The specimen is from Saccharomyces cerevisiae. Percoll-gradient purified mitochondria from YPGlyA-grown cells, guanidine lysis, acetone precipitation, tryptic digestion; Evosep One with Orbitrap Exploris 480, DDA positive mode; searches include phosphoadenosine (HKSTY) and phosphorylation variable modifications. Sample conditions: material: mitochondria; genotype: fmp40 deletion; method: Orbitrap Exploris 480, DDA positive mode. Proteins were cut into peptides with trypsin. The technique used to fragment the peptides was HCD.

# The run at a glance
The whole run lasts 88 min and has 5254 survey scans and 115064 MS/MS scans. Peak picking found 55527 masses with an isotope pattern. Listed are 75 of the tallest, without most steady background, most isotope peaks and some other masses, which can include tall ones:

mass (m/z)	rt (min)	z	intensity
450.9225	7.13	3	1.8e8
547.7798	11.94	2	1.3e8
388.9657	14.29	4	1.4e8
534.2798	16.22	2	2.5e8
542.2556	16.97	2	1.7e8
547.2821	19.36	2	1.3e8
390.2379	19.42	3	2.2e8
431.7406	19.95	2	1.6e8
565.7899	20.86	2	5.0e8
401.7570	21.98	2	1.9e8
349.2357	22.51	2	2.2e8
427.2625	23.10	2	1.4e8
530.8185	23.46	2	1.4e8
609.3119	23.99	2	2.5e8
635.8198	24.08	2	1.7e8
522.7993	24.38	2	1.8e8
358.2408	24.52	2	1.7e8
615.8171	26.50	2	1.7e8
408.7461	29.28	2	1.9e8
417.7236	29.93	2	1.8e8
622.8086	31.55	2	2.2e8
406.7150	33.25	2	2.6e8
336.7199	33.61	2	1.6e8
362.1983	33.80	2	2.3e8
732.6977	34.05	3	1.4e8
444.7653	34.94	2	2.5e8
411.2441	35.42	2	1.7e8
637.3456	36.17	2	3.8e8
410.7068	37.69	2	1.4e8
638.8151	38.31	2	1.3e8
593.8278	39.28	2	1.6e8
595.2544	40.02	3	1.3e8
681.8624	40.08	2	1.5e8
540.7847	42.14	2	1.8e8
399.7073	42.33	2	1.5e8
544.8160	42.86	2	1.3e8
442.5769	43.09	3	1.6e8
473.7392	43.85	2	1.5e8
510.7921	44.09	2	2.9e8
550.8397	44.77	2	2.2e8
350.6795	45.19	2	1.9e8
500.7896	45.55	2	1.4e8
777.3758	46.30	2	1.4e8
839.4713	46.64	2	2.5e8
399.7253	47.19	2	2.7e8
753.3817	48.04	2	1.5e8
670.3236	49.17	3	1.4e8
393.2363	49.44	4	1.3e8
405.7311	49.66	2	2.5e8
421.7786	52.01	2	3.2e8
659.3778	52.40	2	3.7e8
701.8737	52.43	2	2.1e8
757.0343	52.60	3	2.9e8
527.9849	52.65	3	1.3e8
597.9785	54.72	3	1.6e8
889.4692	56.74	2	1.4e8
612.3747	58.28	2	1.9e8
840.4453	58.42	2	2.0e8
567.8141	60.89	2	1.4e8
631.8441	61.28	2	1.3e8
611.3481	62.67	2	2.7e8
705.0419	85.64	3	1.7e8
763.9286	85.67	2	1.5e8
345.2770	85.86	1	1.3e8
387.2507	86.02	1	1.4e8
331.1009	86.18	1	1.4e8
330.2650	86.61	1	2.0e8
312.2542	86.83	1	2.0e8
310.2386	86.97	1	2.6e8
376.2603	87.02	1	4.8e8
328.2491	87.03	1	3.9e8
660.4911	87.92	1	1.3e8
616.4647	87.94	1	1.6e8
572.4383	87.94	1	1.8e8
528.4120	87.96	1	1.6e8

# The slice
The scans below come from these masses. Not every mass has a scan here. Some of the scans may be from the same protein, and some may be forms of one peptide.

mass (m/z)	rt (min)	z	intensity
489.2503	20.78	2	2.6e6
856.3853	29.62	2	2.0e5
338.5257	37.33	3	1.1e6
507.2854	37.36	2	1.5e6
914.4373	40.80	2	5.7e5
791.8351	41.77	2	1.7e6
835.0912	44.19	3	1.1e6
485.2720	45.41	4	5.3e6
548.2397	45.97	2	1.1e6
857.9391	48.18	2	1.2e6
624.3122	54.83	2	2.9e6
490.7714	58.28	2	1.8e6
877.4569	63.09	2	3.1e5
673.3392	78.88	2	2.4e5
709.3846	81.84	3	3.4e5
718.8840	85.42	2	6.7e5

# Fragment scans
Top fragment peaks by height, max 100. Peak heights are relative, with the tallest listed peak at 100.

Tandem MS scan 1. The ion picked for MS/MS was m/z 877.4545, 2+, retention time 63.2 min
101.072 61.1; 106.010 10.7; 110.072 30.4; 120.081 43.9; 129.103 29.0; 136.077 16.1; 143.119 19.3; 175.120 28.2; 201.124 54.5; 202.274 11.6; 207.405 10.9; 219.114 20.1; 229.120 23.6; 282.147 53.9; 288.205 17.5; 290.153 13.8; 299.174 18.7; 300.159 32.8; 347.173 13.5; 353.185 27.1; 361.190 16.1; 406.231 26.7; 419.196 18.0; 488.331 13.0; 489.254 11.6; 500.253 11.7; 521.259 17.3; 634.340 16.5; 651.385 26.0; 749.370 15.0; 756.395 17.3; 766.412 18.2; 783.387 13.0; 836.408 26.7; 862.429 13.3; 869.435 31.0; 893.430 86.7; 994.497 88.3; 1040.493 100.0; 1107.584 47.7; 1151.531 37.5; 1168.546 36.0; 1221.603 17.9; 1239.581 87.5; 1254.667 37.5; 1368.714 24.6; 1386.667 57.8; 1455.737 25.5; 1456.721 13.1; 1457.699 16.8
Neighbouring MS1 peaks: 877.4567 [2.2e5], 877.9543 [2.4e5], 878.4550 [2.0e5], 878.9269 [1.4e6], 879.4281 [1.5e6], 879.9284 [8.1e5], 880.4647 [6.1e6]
Ion assignments:
Imm-Q	101.07
Imm-F	120.08
Imm-Y	136.08
a2	143.12
y1	175.12
b3-17	282.15
y2	288.21
b3	299.17
y4	488.33
b5	500.25
y5	651.39
y6	766.41
y13-18^2	783.39
y7-18	862.43
y8	994.50
y9	1107.58
y10	1254.67
y11	1368.71
y12	1455.74
Top candidate: GLQSNFINNDYSLLR 99%

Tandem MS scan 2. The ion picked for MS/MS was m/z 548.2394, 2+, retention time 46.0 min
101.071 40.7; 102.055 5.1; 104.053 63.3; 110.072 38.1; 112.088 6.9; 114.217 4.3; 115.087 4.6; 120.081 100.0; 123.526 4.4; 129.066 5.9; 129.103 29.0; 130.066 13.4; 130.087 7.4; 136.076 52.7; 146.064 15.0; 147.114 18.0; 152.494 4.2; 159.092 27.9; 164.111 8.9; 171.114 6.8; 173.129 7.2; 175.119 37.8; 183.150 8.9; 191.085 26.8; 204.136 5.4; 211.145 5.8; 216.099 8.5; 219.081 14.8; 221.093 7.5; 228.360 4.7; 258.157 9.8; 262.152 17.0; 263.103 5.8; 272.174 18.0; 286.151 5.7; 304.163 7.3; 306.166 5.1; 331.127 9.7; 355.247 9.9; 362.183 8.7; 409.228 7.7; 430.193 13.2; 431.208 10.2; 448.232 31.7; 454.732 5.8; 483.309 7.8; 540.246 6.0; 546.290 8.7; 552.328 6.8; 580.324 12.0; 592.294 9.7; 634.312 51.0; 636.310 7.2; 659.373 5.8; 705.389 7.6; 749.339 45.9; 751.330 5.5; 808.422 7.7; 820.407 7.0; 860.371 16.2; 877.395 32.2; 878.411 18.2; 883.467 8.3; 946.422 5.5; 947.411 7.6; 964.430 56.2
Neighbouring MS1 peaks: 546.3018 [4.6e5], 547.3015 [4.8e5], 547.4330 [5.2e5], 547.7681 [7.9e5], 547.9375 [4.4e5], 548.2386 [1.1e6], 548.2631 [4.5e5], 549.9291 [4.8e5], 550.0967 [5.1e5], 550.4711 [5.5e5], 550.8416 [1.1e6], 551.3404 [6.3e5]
Ion assignments:
Imm-Q	101.07
Imm-M	104.05
Imm-R-17	112.09
Imm-W	159.09
y1	175.12
a2	191.09
internal SQ	216.10
b2	219.08
y2	262.15
internal SQD	331.13
y6-18^2	430.19
y3-17	431.21
y3	448.23
y4	634.31
y5	749.34
y6-17	860.37
y6	877.40
y7-18	946.42
y7-17	947.41
y7	964.43
Top candidate: MSQDWWSR 99%

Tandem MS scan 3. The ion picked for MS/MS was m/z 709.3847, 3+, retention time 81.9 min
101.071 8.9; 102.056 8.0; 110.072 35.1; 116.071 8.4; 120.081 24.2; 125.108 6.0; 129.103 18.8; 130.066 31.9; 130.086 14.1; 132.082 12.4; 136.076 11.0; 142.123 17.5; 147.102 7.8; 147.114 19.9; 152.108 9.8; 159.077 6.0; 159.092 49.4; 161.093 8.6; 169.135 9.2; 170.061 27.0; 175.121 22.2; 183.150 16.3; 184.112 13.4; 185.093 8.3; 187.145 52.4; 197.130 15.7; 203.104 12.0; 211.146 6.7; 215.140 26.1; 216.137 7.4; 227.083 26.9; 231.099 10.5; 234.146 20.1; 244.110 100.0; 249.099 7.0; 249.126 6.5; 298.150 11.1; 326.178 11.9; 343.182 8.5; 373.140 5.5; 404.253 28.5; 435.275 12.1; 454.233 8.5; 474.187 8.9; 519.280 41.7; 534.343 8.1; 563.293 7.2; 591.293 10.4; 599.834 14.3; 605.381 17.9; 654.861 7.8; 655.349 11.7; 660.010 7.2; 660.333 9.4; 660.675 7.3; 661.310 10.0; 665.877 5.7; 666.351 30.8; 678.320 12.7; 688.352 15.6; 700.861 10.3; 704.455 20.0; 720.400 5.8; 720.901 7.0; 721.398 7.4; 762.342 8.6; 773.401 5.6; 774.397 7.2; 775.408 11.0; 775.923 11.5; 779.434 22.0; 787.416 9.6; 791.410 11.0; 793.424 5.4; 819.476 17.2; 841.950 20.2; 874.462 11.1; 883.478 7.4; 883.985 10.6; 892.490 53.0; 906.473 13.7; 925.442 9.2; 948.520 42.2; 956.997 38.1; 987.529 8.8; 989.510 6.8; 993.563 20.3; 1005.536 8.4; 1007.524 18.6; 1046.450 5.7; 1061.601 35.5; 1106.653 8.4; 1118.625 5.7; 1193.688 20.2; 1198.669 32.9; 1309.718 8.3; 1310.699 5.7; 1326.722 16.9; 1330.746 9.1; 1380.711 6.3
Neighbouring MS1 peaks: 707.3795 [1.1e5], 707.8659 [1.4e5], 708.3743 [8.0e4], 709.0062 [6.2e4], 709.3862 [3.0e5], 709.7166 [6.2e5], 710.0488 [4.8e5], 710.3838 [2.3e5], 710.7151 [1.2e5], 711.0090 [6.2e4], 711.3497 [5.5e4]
Ion assignments:
Imm-Q	101.07
Imm-H	110.07
Imm-F	120.08
y1-18	129.10
y1-17	130.09
y1	147.11
Imm-W	159.09
y2-18	216.14
y2	234.15
b2	244.11
b3	343.18
y4	404.25
internal PIDQ	454.23
y5	519.28
internal PIDQH	591.29
y12^2	665.88
y6	666.35
y13-18^2	720.90
y13-17^2	721.40
y7	779.43
y14^2	787.42
y16-18^2	883.48
y16-18^2+i	883.99
y16^2	892.49
y9	993.56
y10	1106.65
y11	1193.69
y12	1330.75
Top candidate: WGVPIDQHSITILFN[+0.9840]GLSK 99%

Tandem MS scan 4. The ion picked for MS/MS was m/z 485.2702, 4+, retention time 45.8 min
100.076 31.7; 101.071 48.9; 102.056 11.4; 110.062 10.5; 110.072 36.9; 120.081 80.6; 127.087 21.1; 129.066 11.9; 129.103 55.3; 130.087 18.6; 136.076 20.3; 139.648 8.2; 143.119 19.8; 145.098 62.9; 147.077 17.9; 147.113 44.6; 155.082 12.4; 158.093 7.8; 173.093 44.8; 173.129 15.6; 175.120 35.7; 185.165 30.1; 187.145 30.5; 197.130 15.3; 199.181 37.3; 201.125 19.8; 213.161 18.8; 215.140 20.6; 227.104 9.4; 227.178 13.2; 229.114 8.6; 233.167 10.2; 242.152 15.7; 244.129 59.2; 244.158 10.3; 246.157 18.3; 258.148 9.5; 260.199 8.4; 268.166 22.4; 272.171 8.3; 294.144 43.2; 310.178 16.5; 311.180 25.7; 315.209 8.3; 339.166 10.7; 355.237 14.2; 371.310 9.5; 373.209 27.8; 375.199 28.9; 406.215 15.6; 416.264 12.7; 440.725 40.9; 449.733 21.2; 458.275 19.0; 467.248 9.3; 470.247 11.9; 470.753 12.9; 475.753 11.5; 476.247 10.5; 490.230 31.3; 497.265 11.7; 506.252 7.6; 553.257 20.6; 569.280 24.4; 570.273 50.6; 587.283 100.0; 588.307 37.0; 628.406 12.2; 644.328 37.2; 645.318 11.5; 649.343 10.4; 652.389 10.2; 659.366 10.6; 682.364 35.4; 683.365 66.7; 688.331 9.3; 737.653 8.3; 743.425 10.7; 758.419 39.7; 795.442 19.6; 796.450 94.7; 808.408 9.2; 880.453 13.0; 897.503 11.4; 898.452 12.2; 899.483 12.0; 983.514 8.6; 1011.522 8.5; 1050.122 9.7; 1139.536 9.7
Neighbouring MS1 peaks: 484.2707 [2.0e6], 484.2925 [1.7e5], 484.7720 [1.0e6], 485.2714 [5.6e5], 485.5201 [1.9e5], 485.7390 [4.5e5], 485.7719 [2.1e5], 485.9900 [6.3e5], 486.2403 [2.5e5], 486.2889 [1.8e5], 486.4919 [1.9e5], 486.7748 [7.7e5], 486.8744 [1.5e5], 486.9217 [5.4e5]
Ion assignments:
Imm-E	102.06
Imm-H	110.07
Imm-F	120.08
y1-18	129.10
y1-17	130.09
y1	147.11
internal AVA	242.15
y2-18	258.15
y3	373.21
b7^2	406.22
b8-18^2	440.73
b8^2	449.73
b9-18^2	497.27
b4-17	553.26
b4	570.27
y6	644.33
b8-18	880.45
b8	898.45
b9	1011.52
Top candidate: FRHEAVASILAVGVDPEK 90%

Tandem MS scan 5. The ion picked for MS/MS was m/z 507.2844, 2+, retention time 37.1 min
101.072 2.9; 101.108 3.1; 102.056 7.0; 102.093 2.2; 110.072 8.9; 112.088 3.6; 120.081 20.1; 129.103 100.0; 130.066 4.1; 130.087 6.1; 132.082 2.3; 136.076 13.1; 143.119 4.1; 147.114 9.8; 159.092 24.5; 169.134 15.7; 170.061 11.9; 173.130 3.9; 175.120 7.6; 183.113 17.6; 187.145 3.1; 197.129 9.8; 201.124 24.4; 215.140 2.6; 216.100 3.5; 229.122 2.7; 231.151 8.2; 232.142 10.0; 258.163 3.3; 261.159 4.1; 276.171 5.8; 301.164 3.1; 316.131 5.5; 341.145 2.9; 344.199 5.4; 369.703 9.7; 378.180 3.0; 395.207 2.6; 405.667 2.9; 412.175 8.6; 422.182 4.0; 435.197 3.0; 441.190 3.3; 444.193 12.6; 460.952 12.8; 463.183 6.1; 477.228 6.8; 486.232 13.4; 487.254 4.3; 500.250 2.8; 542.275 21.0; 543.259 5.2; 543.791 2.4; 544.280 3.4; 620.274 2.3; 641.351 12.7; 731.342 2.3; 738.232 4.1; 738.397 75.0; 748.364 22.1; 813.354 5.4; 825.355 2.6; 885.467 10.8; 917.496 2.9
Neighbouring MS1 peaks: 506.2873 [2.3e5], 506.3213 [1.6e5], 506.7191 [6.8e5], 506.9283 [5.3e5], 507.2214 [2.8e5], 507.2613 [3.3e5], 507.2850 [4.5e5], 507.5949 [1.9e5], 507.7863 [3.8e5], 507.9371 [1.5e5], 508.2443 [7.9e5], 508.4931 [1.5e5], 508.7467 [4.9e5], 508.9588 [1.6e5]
Ion assignments:
a1	101.11
Imm-R-17	112.09
Imm-F	120.08
Imm-Y	136.08
y1	175.12
y2	232.14
b2-18	258.16
b2	276.17
internal FPV	344.20
y6^2	369.70
y3-17	378.18
y3	395.21
y4	542.28
y6	738.40
y7	885.47
Top candidate: KFPVFYGR 99%

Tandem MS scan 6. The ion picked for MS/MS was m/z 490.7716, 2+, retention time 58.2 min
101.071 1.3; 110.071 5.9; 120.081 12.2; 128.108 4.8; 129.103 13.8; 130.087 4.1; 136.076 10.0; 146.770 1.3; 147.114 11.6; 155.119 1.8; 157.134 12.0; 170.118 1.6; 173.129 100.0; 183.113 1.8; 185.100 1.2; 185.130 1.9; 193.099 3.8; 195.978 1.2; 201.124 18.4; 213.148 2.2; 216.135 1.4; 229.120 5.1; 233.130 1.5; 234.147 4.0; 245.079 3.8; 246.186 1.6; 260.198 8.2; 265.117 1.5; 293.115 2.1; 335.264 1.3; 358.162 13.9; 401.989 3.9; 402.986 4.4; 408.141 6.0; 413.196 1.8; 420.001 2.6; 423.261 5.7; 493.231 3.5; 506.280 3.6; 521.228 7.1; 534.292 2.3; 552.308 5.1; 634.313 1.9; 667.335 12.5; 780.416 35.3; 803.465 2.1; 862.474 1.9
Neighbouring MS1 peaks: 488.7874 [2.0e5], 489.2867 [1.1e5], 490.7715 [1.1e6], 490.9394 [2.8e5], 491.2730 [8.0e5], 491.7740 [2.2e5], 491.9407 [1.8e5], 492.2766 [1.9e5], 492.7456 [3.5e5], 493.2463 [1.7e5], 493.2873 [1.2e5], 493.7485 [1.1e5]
Ion assignments:
y1-18	129.10
y1-17	130.09
Imm-Y	136.08
y1	147.11
a2	173.13
b2-18	183.11
b2	201.12
internal LD	229.12
internal DE	245.08
y2	260.20
internal EY-28	265.12
internal EY	293.12
internal LDE	358.16
internal DEY	408.14
y3	423.26
internal LDEY	521.23
y4-18	534.29
y4	552.31
y5	667.34
y6	780.42
Top candidate: SILDEYLK 99%

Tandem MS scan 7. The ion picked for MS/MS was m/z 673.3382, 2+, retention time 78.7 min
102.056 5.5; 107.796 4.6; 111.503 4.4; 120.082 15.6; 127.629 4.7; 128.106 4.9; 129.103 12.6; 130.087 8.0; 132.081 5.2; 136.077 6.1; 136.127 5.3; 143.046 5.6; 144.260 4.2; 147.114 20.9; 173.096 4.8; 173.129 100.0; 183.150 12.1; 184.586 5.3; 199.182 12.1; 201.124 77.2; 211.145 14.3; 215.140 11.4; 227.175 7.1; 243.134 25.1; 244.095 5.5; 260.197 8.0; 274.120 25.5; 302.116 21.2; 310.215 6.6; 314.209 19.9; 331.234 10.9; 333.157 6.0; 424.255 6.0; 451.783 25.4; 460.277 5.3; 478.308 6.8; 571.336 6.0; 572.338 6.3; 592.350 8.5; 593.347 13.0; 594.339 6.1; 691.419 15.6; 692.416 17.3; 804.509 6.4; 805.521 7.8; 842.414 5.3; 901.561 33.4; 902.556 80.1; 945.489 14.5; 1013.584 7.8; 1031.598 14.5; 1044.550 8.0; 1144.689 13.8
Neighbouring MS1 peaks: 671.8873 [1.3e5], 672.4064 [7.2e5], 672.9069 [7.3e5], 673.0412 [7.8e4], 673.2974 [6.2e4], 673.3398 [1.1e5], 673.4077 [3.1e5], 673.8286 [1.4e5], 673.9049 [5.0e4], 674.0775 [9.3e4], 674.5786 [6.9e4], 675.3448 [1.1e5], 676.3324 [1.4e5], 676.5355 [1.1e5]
Ion assignments:
Imm-E	102.06
y1-18	129.10
y1-17	130.09
y1	147.11
y2	260.20
a2	274.12
b2	302.12
y3-17	314.21
y3	331.23
y4	460.28
y8	945.49
y9	1044.55
Top candidate: DWVENELEALK 99%

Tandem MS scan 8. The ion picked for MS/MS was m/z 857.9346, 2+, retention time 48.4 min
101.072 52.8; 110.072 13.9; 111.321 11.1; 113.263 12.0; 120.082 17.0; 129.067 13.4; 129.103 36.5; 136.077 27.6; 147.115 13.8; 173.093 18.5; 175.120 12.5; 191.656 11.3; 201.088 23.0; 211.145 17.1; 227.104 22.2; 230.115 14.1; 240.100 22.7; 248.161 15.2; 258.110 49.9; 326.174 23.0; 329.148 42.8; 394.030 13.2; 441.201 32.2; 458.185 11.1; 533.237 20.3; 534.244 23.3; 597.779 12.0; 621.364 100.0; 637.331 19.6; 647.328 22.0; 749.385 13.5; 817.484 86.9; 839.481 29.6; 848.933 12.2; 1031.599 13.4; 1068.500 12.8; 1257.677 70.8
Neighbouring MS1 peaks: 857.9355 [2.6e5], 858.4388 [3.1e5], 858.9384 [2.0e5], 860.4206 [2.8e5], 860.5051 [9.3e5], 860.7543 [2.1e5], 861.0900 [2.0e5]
Ion assignments:
Imm-Q	101.07
y1-18	129.10
Imm-Y	136.08
y1	147.12
a2	173.09
b2	201.09
internal EP	227.10
internal EQ-28	230.12
internal EQ-18	240.10
y2	248.16
internal EQ	258.11
internal PEV	326.17
b3	329.15
internal PEVD	441.20
b4	458.19
y5	621.36
y13-17^2	749.39
y7	817.48
parent-18^2	848.93
y11	1257.68
Top candidate: AEQEPEVDPVPYITK 99%

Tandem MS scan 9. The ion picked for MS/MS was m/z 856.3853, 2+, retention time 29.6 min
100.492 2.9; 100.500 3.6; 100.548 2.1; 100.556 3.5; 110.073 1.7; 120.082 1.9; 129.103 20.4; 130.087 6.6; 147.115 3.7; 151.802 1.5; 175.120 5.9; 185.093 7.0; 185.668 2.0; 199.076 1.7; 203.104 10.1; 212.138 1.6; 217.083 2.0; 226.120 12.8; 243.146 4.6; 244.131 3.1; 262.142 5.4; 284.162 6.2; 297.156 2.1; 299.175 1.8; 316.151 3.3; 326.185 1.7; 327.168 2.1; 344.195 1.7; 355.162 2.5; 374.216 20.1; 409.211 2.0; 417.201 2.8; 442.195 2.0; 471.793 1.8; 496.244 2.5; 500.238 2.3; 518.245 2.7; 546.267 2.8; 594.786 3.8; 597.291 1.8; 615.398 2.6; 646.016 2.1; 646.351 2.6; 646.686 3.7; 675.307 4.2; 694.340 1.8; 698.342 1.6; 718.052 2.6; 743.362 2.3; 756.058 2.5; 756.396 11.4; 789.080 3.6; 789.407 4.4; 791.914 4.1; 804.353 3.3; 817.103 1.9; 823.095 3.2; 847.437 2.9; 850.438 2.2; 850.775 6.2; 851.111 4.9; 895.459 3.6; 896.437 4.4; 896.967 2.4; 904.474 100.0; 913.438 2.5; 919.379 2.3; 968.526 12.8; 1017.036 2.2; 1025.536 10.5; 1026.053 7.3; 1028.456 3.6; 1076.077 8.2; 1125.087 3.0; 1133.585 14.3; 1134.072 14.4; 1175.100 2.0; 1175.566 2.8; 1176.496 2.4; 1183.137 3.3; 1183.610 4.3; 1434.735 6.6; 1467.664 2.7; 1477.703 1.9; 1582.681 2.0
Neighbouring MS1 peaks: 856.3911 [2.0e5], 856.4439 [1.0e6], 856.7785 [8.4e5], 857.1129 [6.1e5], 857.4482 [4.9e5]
Ion assignments:
Imm-F	120.08
y1-18	129.10
y1-17	130.09
y1	147.12
b2-18	226.12
b2	244.13
y2	262.14
y3	409.21
y4	496.24
y5	597.29
y6	698.34
y8	913.44
y9	1028.46
y12	1467.66
y13	1582.68
Top candidate: KDYEFDQSTTSFDK with an M+1 precursor 90%

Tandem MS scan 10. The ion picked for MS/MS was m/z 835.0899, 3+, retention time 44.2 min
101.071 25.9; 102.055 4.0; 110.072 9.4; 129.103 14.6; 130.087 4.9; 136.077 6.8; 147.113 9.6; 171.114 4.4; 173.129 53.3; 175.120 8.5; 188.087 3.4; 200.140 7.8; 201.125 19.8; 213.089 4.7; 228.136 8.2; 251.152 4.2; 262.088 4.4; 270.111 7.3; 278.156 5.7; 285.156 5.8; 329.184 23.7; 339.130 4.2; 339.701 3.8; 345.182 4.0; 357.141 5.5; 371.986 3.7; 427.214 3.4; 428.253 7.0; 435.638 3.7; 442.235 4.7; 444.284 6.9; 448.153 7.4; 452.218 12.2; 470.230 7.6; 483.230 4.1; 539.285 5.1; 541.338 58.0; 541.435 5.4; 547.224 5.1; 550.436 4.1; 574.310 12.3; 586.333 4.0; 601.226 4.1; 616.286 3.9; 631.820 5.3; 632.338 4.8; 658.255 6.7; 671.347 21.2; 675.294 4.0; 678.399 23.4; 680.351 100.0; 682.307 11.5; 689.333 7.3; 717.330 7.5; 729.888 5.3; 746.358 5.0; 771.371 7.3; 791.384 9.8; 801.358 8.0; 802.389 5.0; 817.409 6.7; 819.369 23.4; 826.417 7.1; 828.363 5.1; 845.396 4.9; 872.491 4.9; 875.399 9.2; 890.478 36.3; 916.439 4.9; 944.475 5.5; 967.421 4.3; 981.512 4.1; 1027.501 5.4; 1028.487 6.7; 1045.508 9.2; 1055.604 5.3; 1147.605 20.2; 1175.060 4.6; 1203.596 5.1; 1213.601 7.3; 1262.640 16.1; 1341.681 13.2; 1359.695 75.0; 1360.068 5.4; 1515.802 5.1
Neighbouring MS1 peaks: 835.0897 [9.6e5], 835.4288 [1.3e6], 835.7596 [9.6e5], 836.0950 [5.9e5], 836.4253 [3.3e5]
Ion assignments:
Imm-Q	101.07
Imm-E	102.06
Imm-H	110.07
y1-18	129.10
y1-17	130.09
y1	147.11
internal LG	171.11
a2	173.13
internal VQ-28	200.14
b2	201.13
internal PN[+0.9840]	213.09
internal VQ	228.14
internal NM[+15.9949]	262.09
internal PN[+0.9840]G	270.11
b3	329.18
y6^2	339.70
internal PN[+0.9840]GS	357.14
b4	428.25
y4	444.28
internal NM[+15.9949]GE	448.15
internal PN[+0.9840]GSL	470.23
y5	541.34
y11^2	574.31
y12^2	631.82
y13-18^2	671.35
y6	678.40
y13^2	680.35
b6	689.33
y14^2	729.89
b7	746.36
b8	875.40
y8	890.48
b10-64	981.51
b10-18	1027.50
b10-17	1028.49
b10	1045.51
y11	1147.61
y12	1262.64
y13-18	1341.68
y13	1359.70
y15	1515.80
Top candidate: TVQVNM[+15.9949]GELGVPN[+0.9840]GSLPDHPPTVK 99%

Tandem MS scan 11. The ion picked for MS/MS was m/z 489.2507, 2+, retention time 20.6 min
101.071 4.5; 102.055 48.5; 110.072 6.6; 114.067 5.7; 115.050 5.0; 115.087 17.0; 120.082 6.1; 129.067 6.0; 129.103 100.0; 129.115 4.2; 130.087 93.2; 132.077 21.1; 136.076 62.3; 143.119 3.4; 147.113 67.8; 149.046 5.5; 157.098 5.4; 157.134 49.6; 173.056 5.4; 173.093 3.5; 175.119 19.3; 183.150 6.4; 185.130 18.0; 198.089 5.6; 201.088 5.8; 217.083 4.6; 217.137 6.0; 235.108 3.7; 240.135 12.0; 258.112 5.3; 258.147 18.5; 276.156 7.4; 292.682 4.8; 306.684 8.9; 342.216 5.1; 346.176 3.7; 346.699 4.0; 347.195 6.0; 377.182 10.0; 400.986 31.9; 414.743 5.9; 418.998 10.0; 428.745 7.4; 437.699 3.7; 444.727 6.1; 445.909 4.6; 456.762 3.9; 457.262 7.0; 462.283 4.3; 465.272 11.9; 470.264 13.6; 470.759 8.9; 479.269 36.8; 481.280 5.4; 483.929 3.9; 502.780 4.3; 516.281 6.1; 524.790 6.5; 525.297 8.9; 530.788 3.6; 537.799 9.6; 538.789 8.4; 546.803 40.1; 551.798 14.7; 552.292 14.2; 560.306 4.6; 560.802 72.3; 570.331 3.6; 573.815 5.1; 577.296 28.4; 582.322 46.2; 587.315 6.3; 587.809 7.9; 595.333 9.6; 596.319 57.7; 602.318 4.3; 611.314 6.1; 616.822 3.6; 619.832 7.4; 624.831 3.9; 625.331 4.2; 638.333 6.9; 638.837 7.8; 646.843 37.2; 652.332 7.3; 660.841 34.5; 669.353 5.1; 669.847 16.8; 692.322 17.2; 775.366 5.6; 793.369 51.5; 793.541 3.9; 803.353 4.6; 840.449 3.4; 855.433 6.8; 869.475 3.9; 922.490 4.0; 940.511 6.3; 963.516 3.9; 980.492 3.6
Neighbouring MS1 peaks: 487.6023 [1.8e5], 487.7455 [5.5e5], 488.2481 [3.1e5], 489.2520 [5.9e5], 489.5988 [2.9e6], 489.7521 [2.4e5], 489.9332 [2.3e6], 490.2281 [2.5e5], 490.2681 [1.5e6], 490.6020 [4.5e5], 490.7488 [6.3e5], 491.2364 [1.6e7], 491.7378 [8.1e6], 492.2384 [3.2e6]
Ion assignments:
Imm-R	129.12
a2	157.13
y1	175.12
b2	185.13
y3	377.18
y8-18^2	444.73
y5	577.30
y6	692.32
y7-18	775.37
y7	793.37
Top candidate: ALTDSISDR 90%

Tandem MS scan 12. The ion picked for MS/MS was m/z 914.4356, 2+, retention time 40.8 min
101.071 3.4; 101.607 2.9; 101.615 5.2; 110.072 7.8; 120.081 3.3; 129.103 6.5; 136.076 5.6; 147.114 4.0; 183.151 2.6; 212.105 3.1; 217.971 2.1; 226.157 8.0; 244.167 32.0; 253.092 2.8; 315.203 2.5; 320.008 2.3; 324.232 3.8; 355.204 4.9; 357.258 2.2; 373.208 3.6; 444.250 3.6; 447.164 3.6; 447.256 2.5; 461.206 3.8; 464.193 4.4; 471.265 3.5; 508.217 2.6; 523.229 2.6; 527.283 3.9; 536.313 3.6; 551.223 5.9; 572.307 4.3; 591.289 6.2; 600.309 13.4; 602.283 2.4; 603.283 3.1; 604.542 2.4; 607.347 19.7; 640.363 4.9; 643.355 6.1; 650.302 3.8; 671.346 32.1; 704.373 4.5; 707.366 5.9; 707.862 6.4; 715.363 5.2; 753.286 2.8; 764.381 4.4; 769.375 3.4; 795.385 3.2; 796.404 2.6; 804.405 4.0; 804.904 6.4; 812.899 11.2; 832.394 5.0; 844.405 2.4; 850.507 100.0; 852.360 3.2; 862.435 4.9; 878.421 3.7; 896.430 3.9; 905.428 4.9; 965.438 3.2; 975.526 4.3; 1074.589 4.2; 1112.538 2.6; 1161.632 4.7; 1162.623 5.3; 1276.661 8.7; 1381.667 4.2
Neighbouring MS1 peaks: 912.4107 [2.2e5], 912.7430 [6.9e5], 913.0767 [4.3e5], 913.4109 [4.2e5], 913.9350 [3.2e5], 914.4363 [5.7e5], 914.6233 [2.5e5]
Ion assignments:
Imm-H	110.07
Imm-F	120.08
y1-18	129.10
y1	147.11
y2-18	226.16
y2	244.17
y3-18	355.20
y3	373.21
internal DPNH	464.19
a5	523.23
b5	551.22
y10-18^2	572.31
y5	602.28
y5+i	603.28
y12^2	707.37
y12^2+i	707.86
y6	715.36
b7	753.29
y13^2	764.38
y14-17^2	804.41
y14-17^2+i	804.90
y14^2	812.90
b8	852.36
y7	862.44
parent-17^2	905.43
b9	965.44
y8	975.53
y9	1074.59
y10	1161.63
y11	1276.66
Top candidate: SDPNHDSVIFLNDEPK with an M+1 precursor 99%

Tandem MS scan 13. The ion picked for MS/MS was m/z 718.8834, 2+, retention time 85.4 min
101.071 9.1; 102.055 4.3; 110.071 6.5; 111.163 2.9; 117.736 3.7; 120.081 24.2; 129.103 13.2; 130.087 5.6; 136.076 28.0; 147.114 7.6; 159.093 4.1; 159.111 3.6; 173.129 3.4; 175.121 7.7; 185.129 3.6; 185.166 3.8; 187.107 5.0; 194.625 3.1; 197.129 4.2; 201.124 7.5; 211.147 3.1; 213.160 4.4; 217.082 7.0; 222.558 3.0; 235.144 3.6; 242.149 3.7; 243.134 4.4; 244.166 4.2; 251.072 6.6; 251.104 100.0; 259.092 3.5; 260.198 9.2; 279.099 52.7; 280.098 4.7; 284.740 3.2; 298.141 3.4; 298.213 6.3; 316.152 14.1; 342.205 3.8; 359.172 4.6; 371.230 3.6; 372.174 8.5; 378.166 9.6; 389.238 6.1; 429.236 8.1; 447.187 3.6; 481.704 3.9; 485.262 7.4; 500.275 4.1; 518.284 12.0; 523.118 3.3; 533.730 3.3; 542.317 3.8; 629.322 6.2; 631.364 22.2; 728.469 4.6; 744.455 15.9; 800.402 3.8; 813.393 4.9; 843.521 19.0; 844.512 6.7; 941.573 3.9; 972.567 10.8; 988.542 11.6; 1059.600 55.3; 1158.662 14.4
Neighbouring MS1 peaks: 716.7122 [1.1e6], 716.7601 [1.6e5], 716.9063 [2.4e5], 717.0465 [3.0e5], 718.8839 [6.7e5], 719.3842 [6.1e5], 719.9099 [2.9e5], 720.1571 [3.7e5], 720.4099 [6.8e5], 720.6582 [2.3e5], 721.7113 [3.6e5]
Ion assignments:
Imm-E	102.06
y1-18	129.10
y1-17	130.09
Imm-Y	136.08
y1	147.11
internal VI-28	185.17
internal VS	187.11
internal VI	213.16
internal SE	217.08
internal IE	243.13
a2	251.10
internal EE	259.09
y2	260.20
b2	279.10
internal VSE-18	298.14
internal VSE	316.15
internal EVI	342.21
y3-18	371.23
b3	378.17
y3	389.24
internal SEVI	429.24
b4-18	447.19
internal IIEE	485.26
y4-18	500.28
y4	518.28
y5	631.36
y6	744.46
y7	843.52
y8	972.57
y9	1059.60
y10	1158.66
Top candidate: DYVSEVIIEELK 99%

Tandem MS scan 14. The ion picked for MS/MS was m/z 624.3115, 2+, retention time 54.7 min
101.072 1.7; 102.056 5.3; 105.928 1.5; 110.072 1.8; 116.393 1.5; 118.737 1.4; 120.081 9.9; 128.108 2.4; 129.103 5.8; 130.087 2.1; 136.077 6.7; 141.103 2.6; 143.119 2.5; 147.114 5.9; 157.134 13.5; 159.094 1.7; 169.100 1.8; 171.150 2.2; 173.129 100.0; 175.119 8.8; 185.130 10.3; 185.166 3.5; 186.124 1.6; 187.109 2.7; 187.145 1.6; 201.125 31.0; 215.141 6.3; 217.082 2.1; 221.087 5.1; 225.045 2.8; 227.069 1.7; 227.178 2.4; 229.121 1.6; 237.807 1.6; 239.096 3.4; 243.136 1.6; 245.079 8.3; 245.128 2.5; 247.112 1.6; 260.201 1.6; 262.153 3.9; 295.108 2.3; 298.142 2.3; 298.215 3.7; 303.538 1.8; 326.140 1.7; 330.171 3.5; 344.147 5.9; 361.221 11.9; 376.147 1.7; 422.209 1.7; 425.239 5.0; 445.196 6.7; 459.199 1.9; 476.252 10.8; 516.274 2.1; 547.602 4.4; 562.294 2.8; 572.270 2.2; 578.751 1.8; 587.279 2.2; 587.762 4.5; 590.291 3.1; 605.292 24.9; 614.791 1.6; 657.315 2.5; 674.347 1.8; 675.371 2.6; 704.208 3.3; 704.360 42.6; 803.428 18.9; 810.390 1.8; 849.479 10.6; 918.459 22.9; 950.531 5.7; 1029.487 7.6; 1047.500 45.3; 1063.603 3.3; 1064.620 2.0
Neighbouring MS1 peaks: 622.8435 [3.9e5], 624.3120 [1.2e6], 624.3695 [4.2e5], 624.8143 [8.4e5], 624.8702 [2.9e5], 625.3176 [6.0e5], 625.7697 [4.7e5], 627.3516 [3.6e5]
Ion assignments:
Imm-E	102.06
a2	173.13
y1	175.12
internal VS	187.11
b2	201.13
internal IE-28	215.14
internal ED-28	217.08
internal ED-18	227.07
internal VE	229.12
internal IE	243.14
internal ED	245.08
y2-17	245.13
y2	262.15
b3	330.17
internal EDV	344.15
y3	361.22
b4	445.20
y4	476.25
y5-18	587.28
y5	605.29
y6	704.36
y7	803.43
y8	918.46
y9-18	1029.49
y9	1047.50
Top candidate: SIEDVVEDVSR 99%
Looks chimeric with: AIITPDYTLIK, 2+, precursor 624.37. Ions: y1 147.11, b2 185.13, b3 298.22, y7 849.48, y8 950.53, y9 1063.60

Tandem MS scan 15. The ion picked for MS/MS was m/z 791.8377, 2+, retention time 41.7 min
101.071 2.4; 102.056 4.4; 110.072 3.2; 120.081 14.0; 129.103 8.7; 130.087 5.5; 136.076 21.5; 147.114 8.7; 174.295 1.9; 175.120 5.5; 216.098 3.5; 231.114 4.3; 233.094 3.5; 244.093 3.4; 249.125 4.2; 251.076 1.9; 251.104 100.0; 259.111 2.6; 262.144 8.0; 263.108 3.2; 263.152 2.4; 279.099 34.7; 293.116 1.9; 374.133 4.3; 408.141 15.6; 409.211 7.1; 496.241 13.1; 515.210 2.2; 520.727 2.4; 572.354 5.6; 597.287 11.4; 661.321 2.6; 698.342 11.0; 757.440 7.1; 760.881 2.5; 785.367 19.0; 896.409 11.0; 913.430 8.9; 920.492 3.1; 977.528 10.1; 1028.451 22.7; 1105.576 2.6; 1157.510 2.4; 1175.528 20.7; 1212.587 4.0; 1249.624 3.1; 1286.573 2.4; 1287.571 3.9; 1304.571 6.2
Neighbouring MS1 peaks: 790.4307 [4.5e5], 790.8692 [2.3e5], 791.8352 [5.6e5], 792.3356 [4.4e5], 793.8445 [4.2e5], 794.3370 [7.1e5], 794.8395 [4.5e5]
Ion assignments:
Imm-Q	101.07
Imm-E	102.06
Imm-F	120.08
y1-18	129.10
y1-17	130.09
Imm-Y	136.08
y1	147.11
internal QS	216.10
internal DQ	244.09
a2	251.10
y2	262.14
b2	279.10
internal YE	293.12
b3	408.14
y3	409.21
y4	496.24
y5	597.29
y6	698.34
y7	785.37
y8-17	896.41
y8	913.43
y9	1028.45
y10-18	1157.51
y10	1175.53
y11-18	1286.57
y11	1304.57
Top candidate: DYEFDQSTTSFDK 99%

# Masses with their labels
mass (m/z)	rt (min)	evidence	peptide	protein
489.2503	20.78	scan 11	ALTDSISDR	MSW1
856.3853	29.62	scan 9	KDYEFDQSTTSFDK with an M+1 precursor	EHT1
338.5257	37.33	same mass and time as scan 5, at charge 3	KFPVFYGR	EHT1
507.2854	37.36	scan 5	KFPVFYGR	EHT1
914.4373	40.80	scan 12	SDPNHDSVIFLNDEPK with an M+1 precursor	MSW1
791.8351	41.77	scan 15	DYEFDQSTTSFDK	EHT1
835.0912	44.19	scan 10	TVQVNM[+15.9949]GELGVPN[+0.9840]GSLPDHPPTVK	EHT1
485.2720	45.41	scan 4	FRHEAVASILAVGVDPEK	MSW1
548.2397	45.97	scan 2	MSQDWWSR	EHT1
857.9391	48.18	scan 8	AEQEPEVDPVPYITK	CDC48
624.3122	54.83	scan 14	SIEDVVEDVSR	MSW1
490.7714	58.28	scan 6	SILDEYLK	MRX1
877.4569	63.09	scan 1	GLQSNFINNDYSLLR	EAT1
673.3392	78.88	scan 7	DWVENELEALK	FAS2
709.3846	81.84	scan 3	WGVPIDQHSITILFN[+0.9840]GLSK	MRX1
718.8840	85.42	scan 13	DYVSEVIIEELK	MSW1

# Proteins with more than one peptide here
- Scans 2, 5, 9, 10 and 15: 5 peptides of Medium-chain fatty acid ethyl ester synthase/esterase 2 (EHT1, P38295). These scans cover residues 85-92, 114-127, 285-292 and 306-329 of its 451 residues.
- Scans 3 and 6: 2 peptides of MIOREX complex component 1 (MRX1, P40050). These scans cover residues 228-246 and 568-575 of its 688 residues.
- Scans 4, 11, 12, 13 and 14: 5 peptides of Tryptophan--tRNA ligase, mitochondrial (MSW1, P04803). These scans cover residues 95-112, 248-263, 272-280, 305-315 and 324-335 of its 379 residues.